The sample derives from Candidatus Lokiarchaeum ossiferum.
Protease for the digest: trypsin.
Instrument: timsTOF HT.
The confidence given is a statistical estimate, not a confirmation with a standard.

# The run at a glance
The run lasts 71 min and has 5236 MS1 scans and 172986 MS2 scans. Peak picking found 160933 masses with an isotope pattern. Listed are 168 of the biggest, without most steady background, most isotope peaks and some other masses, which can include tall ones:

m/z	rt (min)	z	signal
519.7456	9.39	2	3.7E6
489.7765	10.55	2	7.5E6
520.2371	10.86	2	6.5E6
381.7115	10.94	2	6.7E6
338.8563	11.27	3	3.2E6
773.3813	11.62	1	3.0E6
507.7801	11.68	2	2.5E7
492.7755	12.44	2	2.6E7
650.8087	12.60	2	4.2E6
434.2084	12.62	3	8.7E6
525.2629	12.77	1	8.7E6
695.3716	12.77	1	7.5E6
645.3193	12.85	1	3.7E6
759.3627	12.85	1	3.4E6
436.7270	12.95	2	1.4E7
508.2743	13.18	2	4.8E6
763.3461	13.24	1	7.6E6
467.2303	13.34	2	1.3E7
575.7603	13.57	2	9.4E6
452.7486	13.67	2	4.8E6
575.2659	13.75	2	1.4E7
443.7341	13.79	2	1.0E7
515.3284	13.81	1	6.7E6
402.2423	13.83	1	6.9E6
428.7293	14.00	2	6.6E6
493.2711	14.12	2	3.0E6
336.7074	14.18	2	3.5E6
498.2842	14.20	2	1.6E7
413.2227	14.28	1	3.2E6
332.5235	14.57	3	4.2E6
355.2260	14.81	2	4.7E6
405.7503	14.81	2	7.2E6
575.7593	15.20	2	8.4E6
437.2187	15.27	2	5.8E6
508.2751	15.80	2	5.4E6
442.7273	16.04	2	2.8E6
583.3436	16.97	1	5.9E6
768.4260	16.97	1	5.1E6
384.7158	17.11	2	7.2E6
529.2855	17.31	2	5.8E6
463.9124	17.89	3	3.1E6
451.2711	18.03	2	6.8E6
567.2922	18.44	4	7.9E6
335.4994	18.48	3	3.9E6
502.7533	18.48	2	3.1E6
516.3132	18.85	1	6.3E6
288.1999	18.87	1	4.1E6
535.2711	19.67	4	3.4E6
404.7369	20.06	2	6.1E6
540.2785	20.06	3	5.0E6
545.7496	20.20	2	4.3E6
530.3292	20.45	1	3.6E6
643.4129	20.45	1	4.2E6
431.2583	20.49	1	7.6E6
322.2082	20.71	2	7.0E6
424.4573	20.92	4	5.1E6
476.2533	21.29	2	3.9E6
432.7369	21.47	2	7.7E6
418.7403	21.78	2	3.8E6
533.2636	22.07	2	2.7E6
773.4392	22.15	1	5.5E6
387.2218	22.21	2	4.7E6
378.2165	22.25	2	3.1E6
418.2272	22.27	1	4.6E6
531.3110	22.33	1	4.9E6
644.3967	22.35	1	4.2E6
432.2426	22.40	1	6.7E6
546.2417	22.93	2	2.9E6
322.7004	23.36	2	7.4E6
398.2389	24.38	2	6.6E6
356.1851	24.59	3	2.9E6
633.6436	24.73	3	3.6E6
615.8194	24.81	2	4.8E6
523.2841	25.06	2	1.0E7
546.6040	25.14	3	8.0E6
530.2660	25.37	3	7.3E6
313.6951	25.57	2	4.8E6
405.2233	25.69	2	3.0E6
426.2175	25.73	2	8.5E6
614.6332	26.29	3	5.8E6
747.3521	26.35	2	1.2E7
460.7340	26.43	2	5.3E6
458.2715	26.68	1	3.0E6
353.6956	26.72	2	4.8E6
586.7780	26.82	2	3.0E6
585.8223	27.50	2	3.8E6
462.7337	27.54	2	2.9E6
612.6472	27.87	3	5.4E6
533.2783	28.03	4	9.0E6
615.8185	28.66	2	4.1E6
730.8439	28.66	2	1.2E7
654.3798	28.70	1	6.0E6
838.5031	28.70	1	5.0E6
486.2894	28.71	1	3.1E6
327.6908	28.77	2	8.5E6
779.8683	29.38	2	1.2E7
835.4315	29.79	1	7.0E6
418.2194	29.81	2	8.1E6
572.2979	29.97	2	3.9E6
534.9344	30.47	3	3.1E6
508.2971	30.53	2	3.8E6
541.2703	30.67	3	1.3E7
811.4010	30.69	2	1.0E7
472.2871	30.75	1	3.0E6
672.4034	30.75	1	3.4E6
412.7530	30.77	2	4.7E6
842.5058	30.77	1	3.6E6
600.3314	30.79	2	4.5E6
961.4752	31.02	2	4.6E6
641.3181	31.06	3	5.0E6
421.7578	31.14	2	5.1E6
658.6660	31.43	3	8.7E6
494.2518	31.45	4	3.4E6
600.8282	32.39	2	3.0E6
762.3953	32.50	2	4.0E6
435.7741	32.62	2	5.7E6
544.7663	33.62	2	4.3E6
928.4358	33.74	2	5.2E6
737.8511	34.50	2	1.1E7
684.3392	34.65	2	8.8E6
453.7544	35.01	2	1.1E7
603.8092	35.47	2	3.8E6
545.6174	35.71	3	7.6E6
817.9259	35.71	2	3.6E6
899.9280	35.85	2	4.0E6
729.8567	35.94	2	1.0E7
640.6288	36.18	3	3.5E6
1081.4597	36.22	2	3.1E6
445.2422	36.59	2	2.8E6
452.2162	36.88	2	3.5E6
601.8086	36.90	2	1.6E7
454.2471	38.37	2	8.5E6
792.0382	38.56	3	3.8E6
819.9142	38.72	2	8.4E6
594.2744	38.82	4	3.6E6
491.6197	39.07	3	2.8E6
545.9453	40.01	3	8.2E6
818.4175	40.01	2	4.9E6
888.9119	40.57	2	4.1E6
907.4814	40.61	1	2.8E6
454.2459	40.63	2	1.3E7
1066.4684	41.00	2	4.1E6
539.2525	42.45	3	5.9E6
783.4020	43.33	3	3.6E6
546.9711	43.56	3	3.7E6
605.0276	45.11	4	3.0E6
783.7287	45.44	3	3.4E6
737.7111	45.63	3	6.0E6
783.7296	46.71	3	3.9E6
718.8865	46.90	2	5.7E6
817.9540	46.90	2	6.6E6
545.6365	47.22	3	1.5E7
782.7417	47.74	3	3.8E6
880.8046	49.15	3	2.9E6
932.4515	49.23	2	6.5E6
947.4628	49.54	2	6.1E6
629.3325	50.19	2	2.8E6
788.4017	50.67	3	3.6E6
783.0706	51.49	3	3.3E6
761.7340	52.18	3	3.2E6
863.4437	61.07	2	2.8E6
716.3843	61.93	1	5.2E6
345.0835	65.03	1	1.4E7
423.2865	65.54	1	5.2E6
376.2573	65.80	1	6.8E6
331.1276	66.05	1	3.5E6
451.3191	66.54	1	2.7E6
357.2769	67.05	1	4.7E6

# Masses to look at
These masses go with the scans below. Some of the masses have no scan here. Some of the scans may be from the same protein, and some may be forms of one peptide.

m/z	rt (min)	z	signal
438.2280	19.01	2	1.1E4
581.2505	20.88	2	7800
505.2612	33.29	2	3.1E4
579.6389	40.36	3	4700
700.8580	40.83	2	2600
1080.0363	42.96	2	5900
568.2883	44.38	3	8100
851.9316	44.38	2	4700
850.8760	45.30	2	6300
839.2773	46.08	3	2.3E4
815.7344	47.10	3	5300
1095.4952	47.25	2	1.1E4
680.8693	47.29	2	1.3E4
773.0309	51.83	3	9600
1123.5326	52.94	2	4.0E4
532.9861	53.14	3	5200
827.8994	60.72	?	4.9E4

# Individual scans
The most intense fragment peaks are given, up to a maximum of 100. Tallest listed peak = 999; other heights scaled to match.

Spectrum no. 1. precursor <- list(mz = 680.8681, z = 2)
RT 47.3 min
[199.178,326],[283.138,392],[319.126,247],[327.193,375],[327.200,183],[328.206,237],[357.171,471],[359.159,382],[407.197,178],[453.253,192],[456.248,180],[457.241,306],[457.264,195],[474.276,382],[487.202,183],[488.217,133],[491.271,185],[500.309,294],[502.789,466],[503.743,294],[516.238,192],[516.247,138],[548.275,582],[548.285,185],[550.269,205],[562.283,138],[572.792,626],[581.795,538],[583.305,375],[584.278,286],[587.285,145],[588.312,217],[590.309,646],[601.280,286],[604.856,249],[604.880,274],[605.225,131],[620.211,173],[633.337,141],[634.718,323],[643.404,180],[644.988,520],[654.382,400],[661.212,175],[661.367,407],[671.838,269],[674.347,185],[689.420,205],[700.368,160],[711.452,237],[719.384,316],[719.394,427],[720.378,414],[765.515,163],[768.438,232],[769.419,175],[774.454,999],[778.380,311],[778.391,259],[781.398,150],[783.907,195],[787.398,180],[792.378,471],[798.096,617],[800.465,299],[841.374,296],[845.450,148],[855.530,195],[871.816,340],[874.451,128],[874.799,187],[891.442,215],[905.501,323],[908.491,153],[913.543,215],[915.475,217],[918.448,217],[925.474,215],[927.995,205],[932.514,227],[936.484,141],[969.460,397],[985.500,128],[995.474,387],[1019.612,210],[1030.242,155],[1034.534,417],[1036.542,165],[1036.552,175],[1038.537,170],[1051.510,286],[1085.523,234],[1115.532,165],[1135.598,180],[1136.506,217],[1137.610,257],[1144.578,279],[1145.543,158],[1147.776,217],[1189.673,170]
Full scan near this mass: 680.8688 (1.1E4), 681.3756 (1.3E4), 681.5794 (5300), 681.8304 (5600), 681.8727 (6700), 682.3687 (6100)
Assigned peaks:
491.271	y5
548.285	y6 +G
661.367	y7 +L
774.454	y8 +I
905.501	y9 +M
453.253	y9 2+
1034.534	y10 +E
581.795	y11 2+ +Q
327.200	b3 +VVQ
456.248	b4 +E
587.285	b5 +M
700.368	b6 +I
1144.578	y11-H2O
572.792	y11-H2O 2+
First choice: VVQEMILGMGGVK (0.99)

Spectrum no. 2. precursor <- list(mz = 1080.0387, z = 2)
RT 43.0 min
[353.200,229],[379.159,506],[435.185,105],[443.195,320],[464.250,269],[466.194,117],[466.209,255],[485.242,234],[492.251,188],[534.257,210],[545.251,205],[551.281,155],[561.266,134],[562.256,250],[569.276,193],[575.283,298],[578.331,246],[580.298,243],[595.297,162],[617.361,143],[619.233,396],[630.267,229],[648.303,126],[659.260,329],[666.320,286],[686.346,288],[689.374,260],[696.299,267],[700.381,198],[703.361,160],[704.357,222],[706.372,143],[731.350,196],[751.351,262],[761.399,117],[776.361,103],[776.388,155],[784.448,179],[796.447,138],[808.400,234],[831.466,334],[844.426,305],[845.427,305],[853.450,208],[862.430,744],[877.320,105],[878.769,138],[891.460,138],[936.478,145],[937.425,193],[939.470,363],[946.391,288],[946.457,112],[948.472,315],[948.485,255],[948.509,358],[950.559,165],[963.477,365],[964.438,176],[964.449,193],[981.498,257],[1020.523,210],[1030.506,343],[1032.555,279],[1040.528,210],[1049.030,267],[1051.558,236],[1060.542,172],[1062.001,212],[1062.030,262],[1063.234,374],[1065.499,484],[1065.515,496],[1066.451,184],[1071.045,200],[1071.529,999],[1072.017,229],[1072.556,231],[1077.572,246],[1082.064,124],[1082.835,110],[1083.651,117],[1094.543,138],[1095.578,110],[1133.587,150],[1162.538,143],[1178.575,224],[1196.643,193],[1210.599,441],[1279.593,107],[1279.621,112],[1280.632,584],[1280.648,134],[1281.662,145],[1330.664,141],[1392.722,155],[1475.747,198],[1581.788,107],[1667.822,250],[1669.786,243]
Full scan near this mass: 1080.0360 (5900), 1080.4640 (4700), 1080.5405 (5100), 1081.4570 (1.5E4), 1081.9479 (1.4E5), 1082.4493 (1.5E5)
Assigned peaks:
485.242	y4
648.303	y5 +Y
776.361	y6 +Q
964.449	y8 +ST
1065.499	y9 +T
1178.575	y10 +L
1279.621	y11 +T
1392.722	y12 +L
1667.822	y15 +SST
379.159	b3 +TYN
492.251	b4 +L
666.320	b6 +SS
981.498	b9 +TLT
353.200	y3-H2O
1475.747	y13-H2O
939.470	y17-NH3 2+
1020.523	y18-H2O 2+
561.266	b5-H2O
562.256	b5-NH3
862.430	b8-H2O
963.477	b9-H2O
464.250	a4
1071.045	p-H2O 2+
1071.529	p-NH3 2+
First choice: TYNLSSTLTLTSTQYNSHK (0.99)

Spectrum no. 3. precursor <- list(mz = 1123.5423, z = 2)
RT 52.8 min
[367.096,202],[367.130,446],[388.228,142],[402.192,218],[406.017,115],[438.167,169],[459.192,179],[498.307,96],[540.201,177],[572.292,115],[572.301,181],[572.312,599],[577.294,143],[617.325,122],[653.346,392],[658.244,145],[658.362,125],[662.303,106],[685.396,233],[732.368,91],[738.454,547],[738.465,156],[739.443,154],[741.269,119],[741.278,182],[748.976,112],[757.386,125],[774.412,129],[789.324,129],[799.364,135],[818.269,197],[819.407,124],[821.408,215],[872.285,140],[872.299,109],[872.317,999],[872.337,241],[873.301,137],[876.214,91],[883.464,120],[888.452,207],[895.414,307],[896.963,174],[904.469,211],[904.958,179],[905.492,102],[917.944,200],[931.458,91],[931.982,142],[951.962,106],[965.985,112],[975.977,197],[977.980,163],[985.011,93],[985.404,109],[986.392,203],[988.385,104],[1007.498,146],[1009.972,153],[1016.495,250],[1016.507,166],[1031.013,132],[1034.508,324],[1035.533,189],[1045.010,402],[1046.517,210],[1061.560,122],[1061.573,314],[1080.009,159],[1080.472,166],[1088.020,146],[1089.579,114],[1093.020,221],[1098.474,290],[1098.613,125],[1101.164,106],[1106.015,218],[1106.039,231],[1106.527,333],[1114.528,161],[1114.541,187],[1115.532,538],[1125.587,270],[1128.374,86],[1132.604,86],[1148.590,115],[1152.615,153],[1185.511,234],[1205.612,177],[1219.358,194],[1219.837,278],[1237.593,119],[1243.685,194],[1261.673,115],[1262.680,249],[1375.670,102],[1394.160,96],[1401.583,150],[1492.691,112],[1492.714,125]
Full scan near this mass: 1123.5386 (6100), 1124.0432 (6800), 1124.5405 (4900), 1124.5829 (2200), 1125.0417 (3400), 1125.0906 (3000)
Assigned peaks:
367.130	y3 +STC[+57.0215]
438.167	y4 +A
741.269	y7 +SDT
872.317	y8 +M
985.404	y9 +I
1098.474	y10 +L
1185.511	y11 +S
1080.009	y20 2+
572.301	b6
685.396	b7 +L
1061.560	b10 +YNV
1148.590	b11 +S
1261.673	b12 +L
904.958	b17 2+
1034.508	b20 2+ +AST
1080.472	y10-H2O
1243.685	b12-H2O
931.458	b18-H2O 2+
931.982	b18-NH3 2+
1114.528	p-H2O 2+
First choice: STGKPTLYNVSLIMSDTASTC[+57.0215] (0.99)

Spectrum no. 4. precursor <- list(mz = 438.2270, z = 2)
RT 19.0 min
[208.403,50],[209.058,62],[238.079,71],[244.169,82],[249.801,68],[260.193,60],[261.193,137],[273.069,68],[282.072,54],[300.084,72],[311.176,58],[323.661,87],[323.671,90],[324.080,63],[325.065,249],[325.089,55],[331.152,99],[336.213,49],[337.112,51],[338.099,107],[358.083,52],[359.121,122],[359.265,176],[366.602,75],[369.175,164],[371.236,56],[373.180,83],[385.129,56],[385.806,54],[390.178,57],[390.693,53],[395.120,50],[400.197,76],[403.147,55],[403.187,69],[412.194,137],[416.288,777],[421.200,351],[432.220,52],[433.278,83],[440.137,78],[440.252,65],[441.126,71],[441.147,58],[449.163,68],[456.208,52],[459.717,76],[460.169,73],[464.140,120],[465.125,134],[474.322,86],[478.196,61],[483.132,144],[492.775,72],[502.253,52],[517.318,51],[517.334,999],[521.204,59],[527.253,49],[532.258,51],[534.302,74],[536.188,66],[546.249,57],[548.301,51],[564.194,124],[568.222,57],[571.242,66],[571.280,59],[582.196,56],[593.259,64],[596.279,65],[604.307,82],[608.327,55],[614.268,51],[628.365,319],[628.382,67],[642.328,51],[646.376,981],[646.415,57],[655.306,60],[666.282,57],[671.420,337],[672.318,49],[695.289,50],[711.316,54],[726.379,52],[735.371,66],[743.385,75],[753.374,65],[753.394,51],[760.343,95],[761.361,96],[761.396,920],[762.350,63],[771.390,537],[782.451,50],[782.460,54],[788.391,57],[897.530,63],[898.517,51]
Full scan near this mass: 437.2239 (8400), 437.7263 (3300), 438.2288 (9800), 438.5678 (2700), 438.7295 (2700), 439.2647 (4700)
Assigned peaks:
260.193	y2 +IK
359.265	y3 +V
416.288	y4 +G
517.334	y5 +T
646.376	y6 +E
761.396	y7 +D
359.121	b3 +NDE
460.169	b4 +T
628.365	y6-H2O
743.385	y7-H2O
403.147	internal-DETG
First choice: NDETGVIK (0.99)

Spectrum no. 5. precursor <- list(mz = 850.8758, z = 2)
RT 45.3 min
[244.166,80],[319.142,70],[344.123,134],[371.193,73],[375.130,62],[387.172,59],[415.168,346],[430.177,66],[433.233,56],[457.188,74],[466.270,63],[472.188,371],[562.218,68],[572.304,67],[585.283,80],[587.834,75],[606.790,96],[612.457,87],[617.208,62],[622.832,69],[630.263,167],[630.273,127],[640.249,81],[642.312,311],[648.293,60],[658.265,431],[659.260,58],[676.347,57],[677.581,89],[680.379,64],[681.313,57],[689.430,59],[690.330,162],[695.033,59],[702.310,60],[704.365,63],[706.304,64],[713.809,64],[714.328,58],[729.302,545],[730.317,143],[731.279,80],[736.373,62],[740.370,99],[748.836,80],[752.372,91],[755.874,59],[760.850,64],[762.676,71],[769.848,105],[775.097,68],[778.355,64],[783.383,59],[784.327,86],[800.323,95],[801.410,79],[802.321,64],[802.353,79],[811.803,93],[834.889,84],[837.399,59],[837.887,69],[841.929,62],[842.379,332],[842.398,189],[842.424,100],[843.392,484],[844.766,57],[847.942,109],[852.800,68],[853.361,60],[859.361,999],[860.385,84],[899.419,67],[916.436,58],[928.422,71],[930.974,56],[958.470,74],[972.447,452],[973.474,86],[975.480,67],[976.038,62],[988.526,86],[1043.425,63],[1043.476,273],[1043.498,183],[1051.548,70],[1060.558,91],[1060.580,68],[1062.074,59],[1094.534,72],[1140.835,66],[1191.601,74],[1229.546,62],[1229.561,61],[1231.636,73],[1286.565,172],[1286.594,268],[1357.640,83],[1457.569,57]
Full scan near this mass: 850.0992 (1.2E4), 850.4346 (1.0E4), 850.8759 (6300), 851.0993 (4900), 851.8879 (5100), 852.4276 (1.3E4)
Assigned peaks:
244.166	y2 +PK
585.283	y5 +PED
642.312	y6 +G
802.353	y7 +C[+57.0215]
859.361	y8 +G
430.177	y8 2+
972.447	y9 +I
1043.476	y10 +A
1229.561	y11 +W
1286.594	y12 +G
1357.640	y13 +A
344.123	b3 +DPM
415.168	b4 +A
472.188	b5 +G
658.265	b6 +W
729.302	b7 +A
842.379	b8 +I
899.419	b9 +G
1457.569	b14
784.327	y7-H2O
640.249	b6-H2O
387.172	a4
630.273	a6
First choice: DPMAGWAIGC[+57.0215]GPEDPK (0.99)

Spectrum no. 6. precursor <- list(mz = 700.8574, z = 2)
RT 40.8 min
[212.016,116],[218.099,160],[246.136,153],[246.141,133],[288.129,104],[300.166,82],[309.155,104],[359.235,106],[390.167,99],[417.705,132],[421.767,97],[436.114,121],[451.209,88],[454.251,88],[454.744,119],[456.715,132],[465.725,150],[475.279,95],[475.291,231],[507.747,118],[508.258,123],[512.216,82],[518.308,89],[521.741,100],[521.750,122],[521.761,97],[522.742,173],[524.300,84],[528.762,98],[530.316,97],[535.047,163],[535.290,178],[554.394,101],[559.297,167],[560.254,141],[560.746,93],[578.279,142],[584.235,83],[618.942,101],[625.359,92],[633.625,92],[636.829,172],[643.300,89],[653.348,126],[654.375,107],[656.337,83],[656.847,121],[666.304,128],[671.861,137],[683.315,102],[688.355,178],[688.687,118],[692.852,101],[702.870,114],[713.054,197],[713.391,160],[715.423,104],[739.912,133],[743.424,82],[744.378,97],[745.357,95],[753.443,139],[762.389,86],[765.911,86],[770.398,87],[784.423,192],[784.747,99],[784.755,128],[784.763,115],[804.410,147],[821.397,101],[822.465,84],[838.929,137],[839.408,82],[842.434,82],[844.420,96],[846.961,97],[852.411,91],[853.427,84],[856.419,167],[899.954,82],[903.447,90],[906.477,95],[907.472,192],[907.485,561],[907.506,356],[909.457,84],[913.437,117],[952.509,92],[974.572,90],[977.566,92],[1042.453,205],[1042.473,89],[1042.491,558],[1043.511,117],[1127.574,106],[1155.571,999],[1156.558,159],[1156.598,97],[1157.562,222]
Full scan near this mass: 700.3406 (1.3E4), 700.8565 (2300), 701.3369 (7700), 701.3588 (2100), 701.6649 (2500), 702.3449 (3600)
Assigned peaks:
246.141	y2 +LN
359.235	y3 +I
842.434	y8
559.297	b5
656.337	b6 +P
856.419	b8 +AE
913.437	b9 +G
1042.491	b10 +E
521.750	b10 2+
1155.571	b11 +I
578.279	b11 2+
839.408	b8-NH3
1127.574	a11
First choice: KGFPEPAEGEILN (0.99)

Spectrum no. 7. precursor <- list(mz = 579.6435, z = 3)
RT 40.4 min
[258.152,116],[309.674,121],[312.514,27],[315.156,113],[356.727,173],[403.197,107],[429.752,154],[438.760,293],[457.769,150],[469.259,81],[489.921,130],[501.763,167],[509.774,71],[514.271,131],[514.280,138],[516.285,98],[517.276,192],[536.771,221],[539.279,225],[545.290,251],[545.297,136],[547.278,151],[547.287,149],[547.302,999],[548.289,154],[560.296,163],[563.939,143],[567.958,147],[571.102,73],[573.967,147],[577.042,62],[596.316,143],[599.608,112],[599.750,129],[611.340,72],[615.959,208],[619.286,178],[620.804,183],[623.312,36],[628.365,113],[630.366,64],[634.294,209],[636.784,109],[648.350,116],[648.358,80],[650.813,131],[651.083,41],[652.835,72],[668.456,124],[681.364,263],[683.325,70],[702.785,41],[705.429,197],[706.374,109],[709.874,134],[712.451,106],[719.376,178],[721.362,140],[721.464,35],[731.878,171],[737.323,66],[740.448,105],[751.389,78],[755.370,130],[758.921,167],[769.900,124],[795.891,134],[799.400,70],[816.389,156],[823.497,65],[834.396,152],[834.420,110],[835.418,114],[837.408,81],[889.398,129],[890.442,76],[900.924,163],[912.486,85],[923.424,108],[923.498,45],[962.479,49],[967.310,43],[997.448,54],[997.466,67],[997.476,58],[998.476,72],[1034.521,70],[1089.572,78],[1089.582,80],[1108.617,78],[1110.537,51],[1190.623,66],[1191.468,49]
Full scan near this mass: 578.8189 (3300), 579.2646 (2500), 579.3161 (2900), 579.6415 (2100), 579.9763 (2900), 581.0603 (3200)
Assigned peaks:
547.302	y4
648.350	y5 +T
719.376	y6 +A
834.420	y7 +D
997.476	y8 +Y
514.280	b4
740.448	b6 +IL
509.774	b8 2+ +YD
1089.572	b9 +A
545.290	b9 2+
1190.623	b10 +T
816.389	y7-H2O
547.278	y9-NH3 2+
536.771	b9-NH3 2+
712.451	a6
573.967	p-NH3 3+
835.418	y7 M+1
998.476	y8 M+1
First choice: KFTHILYDATPFQR (0.99)

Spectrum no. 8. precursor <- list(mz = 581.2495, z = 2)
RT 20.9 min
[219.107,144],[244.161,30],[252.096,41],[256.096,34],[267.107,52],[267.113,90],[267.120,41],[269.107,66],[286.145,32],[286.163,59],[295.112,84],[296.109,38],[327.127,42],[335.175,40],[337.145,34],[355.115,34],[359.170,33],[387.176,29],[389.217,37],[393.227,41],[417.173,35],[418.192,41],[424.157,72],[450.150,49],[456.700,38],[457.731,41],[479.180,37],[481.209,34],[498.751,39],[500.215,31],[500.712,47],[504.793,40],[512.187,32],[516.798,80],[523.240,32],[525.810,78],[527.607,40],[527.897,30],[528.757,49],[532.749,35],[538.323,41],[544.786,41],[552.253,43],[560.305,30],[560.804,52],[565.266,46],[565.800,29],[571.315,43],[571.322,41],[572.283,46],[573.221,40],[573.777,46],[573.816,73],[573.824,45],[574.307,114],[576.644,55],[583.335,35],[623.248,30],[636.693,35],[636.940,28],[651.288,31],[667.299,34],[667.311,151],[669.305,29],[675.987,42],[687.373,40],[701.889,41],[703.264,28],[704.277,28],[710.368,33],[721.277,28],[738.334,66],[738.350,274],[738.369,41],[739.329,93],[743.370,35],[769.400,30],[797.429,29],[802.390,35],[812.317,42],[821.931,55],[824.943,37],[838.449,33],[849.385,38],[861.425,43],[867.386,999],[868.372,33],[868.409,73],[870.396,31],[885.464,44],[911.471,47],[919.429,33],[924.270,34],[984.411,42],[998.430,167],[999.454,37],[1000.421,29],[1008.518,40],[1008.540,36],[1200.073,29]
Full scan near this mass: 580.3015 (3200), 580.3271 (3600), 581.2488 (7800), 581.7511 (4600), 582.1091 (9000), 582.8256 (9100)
Assigned peaks:
335.175	y3 +GMK
667.311	y7
738.350	y8 +A
867.386	y9 +E
998.430	y10 +M
295.112	b2 +YM
424.157	b3 +E
849.385	y9-H2O
267.113	a2
First choice: YMEASGTSGMK (0.99)

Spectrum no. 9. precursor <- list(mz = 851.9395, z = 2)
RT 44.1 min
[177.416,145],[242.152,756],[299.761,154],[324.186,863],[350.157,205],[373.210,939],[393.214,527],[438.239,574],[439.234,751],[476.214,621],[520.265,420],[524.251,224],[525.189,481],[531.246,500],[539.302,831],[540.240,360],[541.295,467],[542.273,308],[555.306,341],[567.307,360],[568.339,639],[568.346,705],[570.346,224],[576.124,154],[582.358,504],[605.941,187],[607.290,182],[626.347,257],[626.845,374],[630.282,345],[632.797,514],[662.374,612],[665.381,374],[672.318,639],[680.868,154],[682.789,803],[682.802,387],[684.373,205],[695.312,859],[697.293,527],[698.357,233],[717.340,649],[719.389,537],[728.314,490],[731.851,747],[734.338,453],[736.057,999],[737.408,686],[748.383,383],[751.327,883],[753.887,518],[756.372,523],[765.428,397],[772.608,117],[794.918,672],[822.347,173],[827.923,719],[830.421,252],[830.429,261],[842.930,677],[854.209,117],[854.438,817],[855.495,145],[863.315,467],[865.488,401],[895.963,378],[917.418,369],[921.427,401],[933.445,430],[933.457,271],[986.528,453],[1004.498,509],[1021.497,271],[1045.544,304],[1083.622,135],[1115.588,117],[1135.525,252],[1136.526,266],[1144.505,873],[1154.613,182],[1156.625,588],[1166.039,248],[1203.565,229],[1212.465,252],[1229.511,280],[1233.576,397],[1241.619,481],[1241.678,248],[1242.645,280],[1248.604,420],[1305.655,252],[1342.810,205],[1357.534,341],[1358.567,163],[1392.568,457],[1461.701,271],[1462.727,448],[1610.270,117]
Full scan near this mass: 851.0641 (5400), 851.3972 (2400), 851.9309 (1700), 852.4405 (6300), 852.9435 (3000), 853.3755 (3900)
Assigned peaks:
373.210	y3 +PEK
717.340	y6 +ESQ
830.429	y7 +L
1154.613	y11
1241.619	y12 +S
986.528	b10
1115.588	b11 +E
520.265	y10-H2O 2+
531.246	b5-H2O
842.930	p-H2O 2+
First choice: FNSISPGGILESQPEK (0.90)

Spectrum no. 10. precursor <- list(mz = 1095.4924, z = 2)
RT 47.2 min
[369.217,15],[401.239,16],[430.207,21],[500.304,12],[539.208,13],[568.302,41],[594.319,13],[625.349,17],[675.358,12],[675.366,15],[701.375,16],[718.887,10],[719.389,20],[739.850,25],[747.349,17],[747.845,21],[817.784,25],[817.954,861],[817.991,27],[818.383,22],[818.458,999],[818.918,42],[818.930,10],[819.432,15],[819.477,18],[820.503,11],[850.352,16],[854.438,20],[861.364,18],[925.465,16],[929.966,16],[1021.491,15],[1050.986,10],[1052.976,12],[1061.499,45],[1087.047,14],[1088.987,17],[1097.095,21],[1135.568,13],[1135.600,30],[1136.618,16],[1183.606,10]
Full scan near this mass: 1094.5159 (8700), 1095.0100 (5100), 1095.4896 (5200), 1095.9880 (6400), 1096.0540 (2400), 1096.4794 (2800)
Assigned peaks: no ion series assigned
First choice: unidentified

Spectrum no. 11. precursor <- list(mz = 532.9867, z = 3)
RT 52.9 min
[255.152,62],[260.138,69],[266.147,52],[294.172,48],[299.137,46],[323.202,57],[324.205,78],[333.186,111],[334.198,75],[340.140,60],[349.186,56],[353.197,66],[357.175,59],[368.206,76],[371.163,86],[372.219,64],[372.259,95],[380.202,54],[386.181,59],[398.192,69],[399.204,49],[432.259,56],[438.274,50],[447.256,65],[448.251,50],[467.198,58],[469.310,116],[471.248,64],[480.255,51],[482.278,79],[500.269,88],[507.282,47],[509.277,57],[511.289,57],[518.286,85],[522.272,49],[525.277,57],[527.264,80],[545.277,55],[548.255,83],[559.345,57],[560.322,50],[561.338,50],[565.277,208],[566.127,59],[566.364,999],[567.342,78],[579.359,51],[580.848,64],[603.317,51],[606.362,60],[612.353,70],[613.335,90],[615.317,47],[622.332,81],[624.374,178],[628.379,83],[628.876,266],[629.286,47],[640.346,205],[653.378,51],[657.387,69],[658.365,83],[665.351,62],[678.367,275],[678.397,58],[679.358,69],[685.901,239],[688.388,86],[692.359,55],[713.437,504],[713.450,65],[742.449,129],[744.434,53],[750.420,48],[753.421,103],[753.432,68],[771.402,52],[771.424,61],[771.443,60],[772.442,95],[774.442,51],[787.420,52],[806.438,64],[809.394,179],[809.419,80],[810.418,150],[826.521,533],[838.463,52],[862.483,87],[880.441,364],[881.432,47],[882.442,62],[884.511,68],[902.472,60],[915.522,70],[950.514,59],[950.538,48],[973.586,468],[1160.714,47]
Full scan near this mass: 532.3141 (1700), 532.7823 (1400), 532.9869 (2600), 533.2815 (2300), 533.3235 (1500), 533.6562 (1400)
Assigned peaks:
372.259	y3 +KPK
469.310	y4 +P
566.364	y5 +P
713.437	y6 +F
826.521	y7 +I
973.586	y8 +F
628.876	y11 2+ +PSV
657.387	y12 2+ +G
685.901	y13 2+ +G
742.449	y14 2+ +L
438.274	b5
624.374	b7 +SV
771.443	b8 +F
884.511	b9 +I
323.202	b4-H2O
606.362	b7-H2O
753.432	b8-H2O
299.137	internal-GGPS
First choice: LLGGPSVFIFPPKPK (0.95)

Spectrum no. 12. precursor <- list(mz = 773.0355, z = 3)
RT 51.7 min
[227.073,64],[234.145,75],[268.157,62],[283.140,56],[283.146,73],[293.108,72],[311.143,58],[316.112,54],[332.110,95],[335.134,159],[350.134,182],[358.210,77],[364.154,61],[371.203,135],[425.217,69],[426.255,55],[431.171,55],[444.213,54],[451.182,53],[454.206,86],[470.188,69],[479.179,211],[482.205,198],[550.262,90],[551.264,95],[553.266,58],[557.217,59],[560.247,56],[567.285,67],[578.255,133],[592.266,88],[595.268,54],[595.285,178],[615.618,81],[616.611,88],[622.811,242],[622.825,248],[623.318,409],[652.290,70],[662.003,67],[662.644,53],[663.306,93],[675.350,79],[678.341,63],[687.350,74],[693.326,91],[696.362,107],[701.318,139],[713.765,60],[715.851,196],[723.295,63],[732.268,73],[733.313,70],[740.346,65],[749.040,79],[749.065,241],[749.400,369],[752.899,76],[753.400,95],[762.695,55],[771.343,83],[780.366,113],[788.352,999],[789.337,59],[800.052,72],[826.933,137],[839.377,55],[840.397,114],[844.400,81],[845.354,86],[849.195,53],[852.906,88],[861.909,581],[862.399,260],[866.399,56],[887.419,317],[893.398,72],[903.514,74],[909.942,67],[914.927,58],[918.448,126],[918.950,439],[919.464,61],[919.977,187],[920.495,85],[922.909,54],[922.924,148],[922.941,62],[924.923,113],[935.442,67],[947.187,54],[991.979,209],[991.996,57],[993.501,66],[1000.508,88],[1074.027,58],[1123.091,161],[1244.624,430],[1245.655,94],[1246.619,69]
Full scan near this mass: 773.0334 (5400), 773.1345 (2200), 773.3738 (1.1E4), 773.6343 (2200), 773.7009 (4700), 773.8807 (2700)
Assigned peaks:
234.145	y2 +SK
371.203	y3 +H
701.318	y6 +TND
788.352	y7 +S
887.419	y8 +V
444.213	y8 2+
1000.508	y9 +L
1244.624	y11 +PF
622.811	y11 2+
715.851	y13 2+ +GE
780.366	y14 2+ +E
861.909	y15 2+ +Y
918.448	y16 2+ +I
991.979	y17 2+ +F
335.134	b3 +GNY
482.205	b4 +F
595.285	b5 +I
678.341	y12-H2O 2+
852.906	y15-H2O 2+
909.942	y16-NH3 2+
578.255	b5-NH3
740.346	b6-H2O
454.206	a4
316.112	internal-EGE
350.134	internal-YEG
358.210	internal-PFL
479.179	internal-YEGE
553.266	internal-FIYE
First choice: GNYFIYEGEPFLVSTNDHSK (0.99)

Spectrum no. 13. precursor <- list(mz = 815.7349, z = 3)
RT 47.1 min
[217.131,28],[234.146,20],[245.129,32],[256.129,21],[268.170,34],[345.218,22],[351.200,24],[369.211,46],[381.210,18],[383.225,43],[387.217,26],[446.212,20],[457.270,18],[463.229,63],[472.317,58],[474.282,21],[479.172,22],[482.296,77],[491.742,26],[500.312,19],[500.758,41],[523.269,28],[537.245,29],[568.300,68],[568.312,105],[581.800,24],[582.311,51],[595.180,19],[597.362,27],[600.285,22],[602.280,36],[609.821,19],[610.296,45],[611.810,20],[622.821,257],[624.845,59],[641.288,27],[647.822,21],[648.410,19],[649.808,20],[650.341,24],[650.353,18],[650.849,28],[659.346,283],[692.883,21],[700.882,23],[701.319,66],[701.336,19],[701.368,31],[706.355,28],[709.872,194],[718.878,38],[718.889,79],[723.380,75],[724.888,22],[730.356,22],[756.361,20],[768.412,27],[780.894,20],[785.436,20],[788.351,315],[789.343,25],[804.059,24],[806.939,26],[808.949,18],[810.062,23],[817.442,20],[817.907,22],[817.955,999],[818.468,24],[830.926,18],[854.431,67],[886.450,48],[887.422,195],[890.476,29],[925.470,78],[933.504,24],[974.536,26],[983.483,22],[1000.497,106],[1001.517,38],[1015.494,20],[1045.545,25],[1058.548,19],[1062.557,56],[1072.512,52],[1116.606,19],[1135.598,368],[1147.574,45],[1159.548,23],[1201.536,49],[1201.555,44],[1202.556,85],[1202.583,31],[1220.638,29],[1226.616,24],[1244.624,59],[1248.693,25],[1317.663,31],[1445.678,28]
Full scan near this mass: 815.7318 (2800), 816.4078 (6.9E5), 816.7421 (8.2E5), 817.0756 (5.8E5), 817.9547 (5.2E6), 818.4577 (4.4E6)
Compared with scan 12, this peptide measures about 128.10 Da heavier. Shared peaks include that scan's y2, y6, y7, y8, y9, y11 and y11 2+. Moved by the same mass: scan 12's b3 to 463.229 (b4 here), b4 to 610.296 (b5 here), b5 to 723.380 (b6 here).
Assigned peaks:
234.146	y2 +SK
600.285	y5 +NDH
701.319	y6 +T
788.351	y7 +S
887.422	y8 +V
1000.497	y9 +L
500.758	y9 2+
1147.574	y10 +F
1244.624	y11 +P
622.821	y11 2+
463.229	b4
610.296	b5 +F
723.380	b6 +I
886.450	b7 +Y
1015.494	b8 +E
1072.512	b9 +G
1201.555	b10 +E
649.808	b11 2+ +P
1445.678	b12 +F
983.483	y9-NH3
491.742	y9-H2O 2+
1226.616	y11-H2O
446.212	b4-NH3
706.355	b6-NH3
641.288	b11-NH3 2+
810.062	p-NH3 3+
First choice: KGNYFIYEGEPFLVSTNDHSK (0.99)

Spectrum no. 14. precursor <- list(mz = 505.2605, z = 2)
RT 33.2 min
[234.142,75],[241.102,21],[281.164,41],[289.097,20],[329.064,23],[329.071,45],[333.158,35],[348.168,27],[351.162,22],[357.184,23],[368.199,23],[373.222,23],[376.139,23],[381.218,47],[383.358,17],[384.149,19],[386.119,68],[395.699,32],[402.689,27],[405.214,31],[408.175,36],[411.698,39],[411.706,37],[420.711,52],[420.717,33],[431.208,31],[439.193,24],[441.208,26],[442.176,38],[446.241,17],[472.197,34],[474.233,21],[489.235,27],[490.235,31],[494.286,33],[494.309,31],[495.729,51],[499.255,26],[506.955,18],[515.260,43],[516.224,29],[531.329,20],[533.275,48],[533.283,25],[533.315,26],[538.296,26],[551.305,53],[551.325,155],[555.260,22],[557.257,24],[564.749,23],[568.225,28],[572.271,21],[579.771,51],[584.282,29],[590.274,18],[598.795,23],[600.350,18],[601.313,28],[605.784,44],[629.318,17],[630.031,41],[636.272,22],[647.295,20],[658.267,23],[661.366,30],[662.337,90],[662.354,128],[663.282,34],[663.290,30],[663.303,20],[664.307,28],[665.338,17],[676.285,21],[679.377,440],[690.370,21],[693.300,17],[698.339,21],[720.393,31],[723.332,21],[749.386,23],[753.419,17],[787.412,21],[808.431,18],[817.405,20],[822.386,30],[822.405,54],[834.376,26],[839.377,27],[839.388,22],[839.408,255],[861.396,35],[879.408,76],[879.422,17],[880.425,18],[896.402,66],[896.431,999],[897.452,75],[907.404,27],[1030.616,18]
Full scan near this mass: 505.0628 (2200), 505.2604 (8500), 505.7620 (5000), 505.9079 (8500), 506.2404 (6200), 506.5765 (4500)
Assigned peaks:
234.142	y2 +SK
381.218	y3 +F
551.325	y5 +GL
679.377	y6 +Q
839.408	y7 +C[+57.0215]
896.431	y8 +G
516.224	b5
629.318	b6 +L
533.315	y5-H2O
661.366	y6-H2O
662.354	y6-NH3
822.386	y7-NH3
411.698	y7-NH3 2+
879.408	y8-NH3
442.176	b4-NH3
601.313	a6
289.097	internal-C[+57.0215]Q
405.214	internal-GLFS
446.241	internal-QGLF
First choice: IGC[+57.0215]QGLFSK (0.99)

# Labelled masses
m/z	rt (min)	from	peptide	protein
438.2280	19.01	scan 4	NDETGVIK	Ion-translocating oxidoreductase complex subunit B (A0ABY6HK50)
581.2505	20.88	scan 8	YMEASGTSGMK	glycogen phosphorylase (A0ABY6HNY2)
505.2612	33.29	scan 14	IGC[+57.0215]QGLFSK	Translation initiation factor 5A (A0ABY6HZ57)
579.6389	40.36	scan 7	KFTHILYDATPFQR	glycogen phosphorylase (A0ABY6HNY2)
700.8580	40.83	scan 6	KGFPEPAEGEILN	Ion-translocating oxidoreductase complex subunit B (A0ABY6HK50)
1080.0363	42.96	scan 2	TYNLSSTLTLTSTQYNSHK	-
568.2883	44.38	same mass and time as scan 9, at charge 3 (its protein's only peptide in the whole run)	FNSISPGGILESQPEK	Flagellin modification protein A (A0ABY6HYX1) (rests on one peptide)
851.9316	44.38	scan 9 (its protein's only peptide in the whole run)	FNSISPGGILESQPEK	Flagellin modification protein A (A0ABY6HYX1) (rests on one peptide)
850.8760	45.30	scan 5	DPMAGWAIGC[+57.0215]GPEDPK	glycogen phosphorylase (A0ABY6HNY2)
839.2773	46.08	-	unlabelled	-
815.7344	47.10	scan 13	KGNYFIYEGEPFLVSTNDHSK	Translation initiation factor 5A (A0ABY6HZ57)
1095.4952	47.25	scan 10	unlabelled	-
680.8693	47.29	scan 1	VVQEMILGMGGVK	glycogen phosphorylase (A0ABY6HNY2)
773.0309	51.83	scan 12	GNYFIYEGEPFLVSTNDHSK	Translation initiation factor 5A (A0ABY6HZ57)
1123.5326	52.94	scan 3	STGKPTLYNVSLIMSDTASTC[+57.0215]	-
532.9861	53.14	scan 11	LLGGPSVFIFPPKPK	-
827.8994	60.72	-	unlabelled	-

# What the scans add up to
- Scans 1, 5, 7 and 8: 4 peptides of glycogen phosphorylase (NEF87_001504, A0ABY6HNY2). These scans cover residues 134-160, 447-457 and 480-495 of its 569 residues.
- Scans 4 and 6: 2 peptides of Ion-translocating oxidoreductase complex subunit B (NEF87_000183, A0ABY6HK50). These scans cover residues 84-91 and 169-181 of its 181 residues.
- Scans 12, 13 and 14: 3 peptides of Translation initiation factor 5A (NEF87_004014, A0ABY6HZ57). These scans cover residues 11-31 and 42-50 of its 145 residues.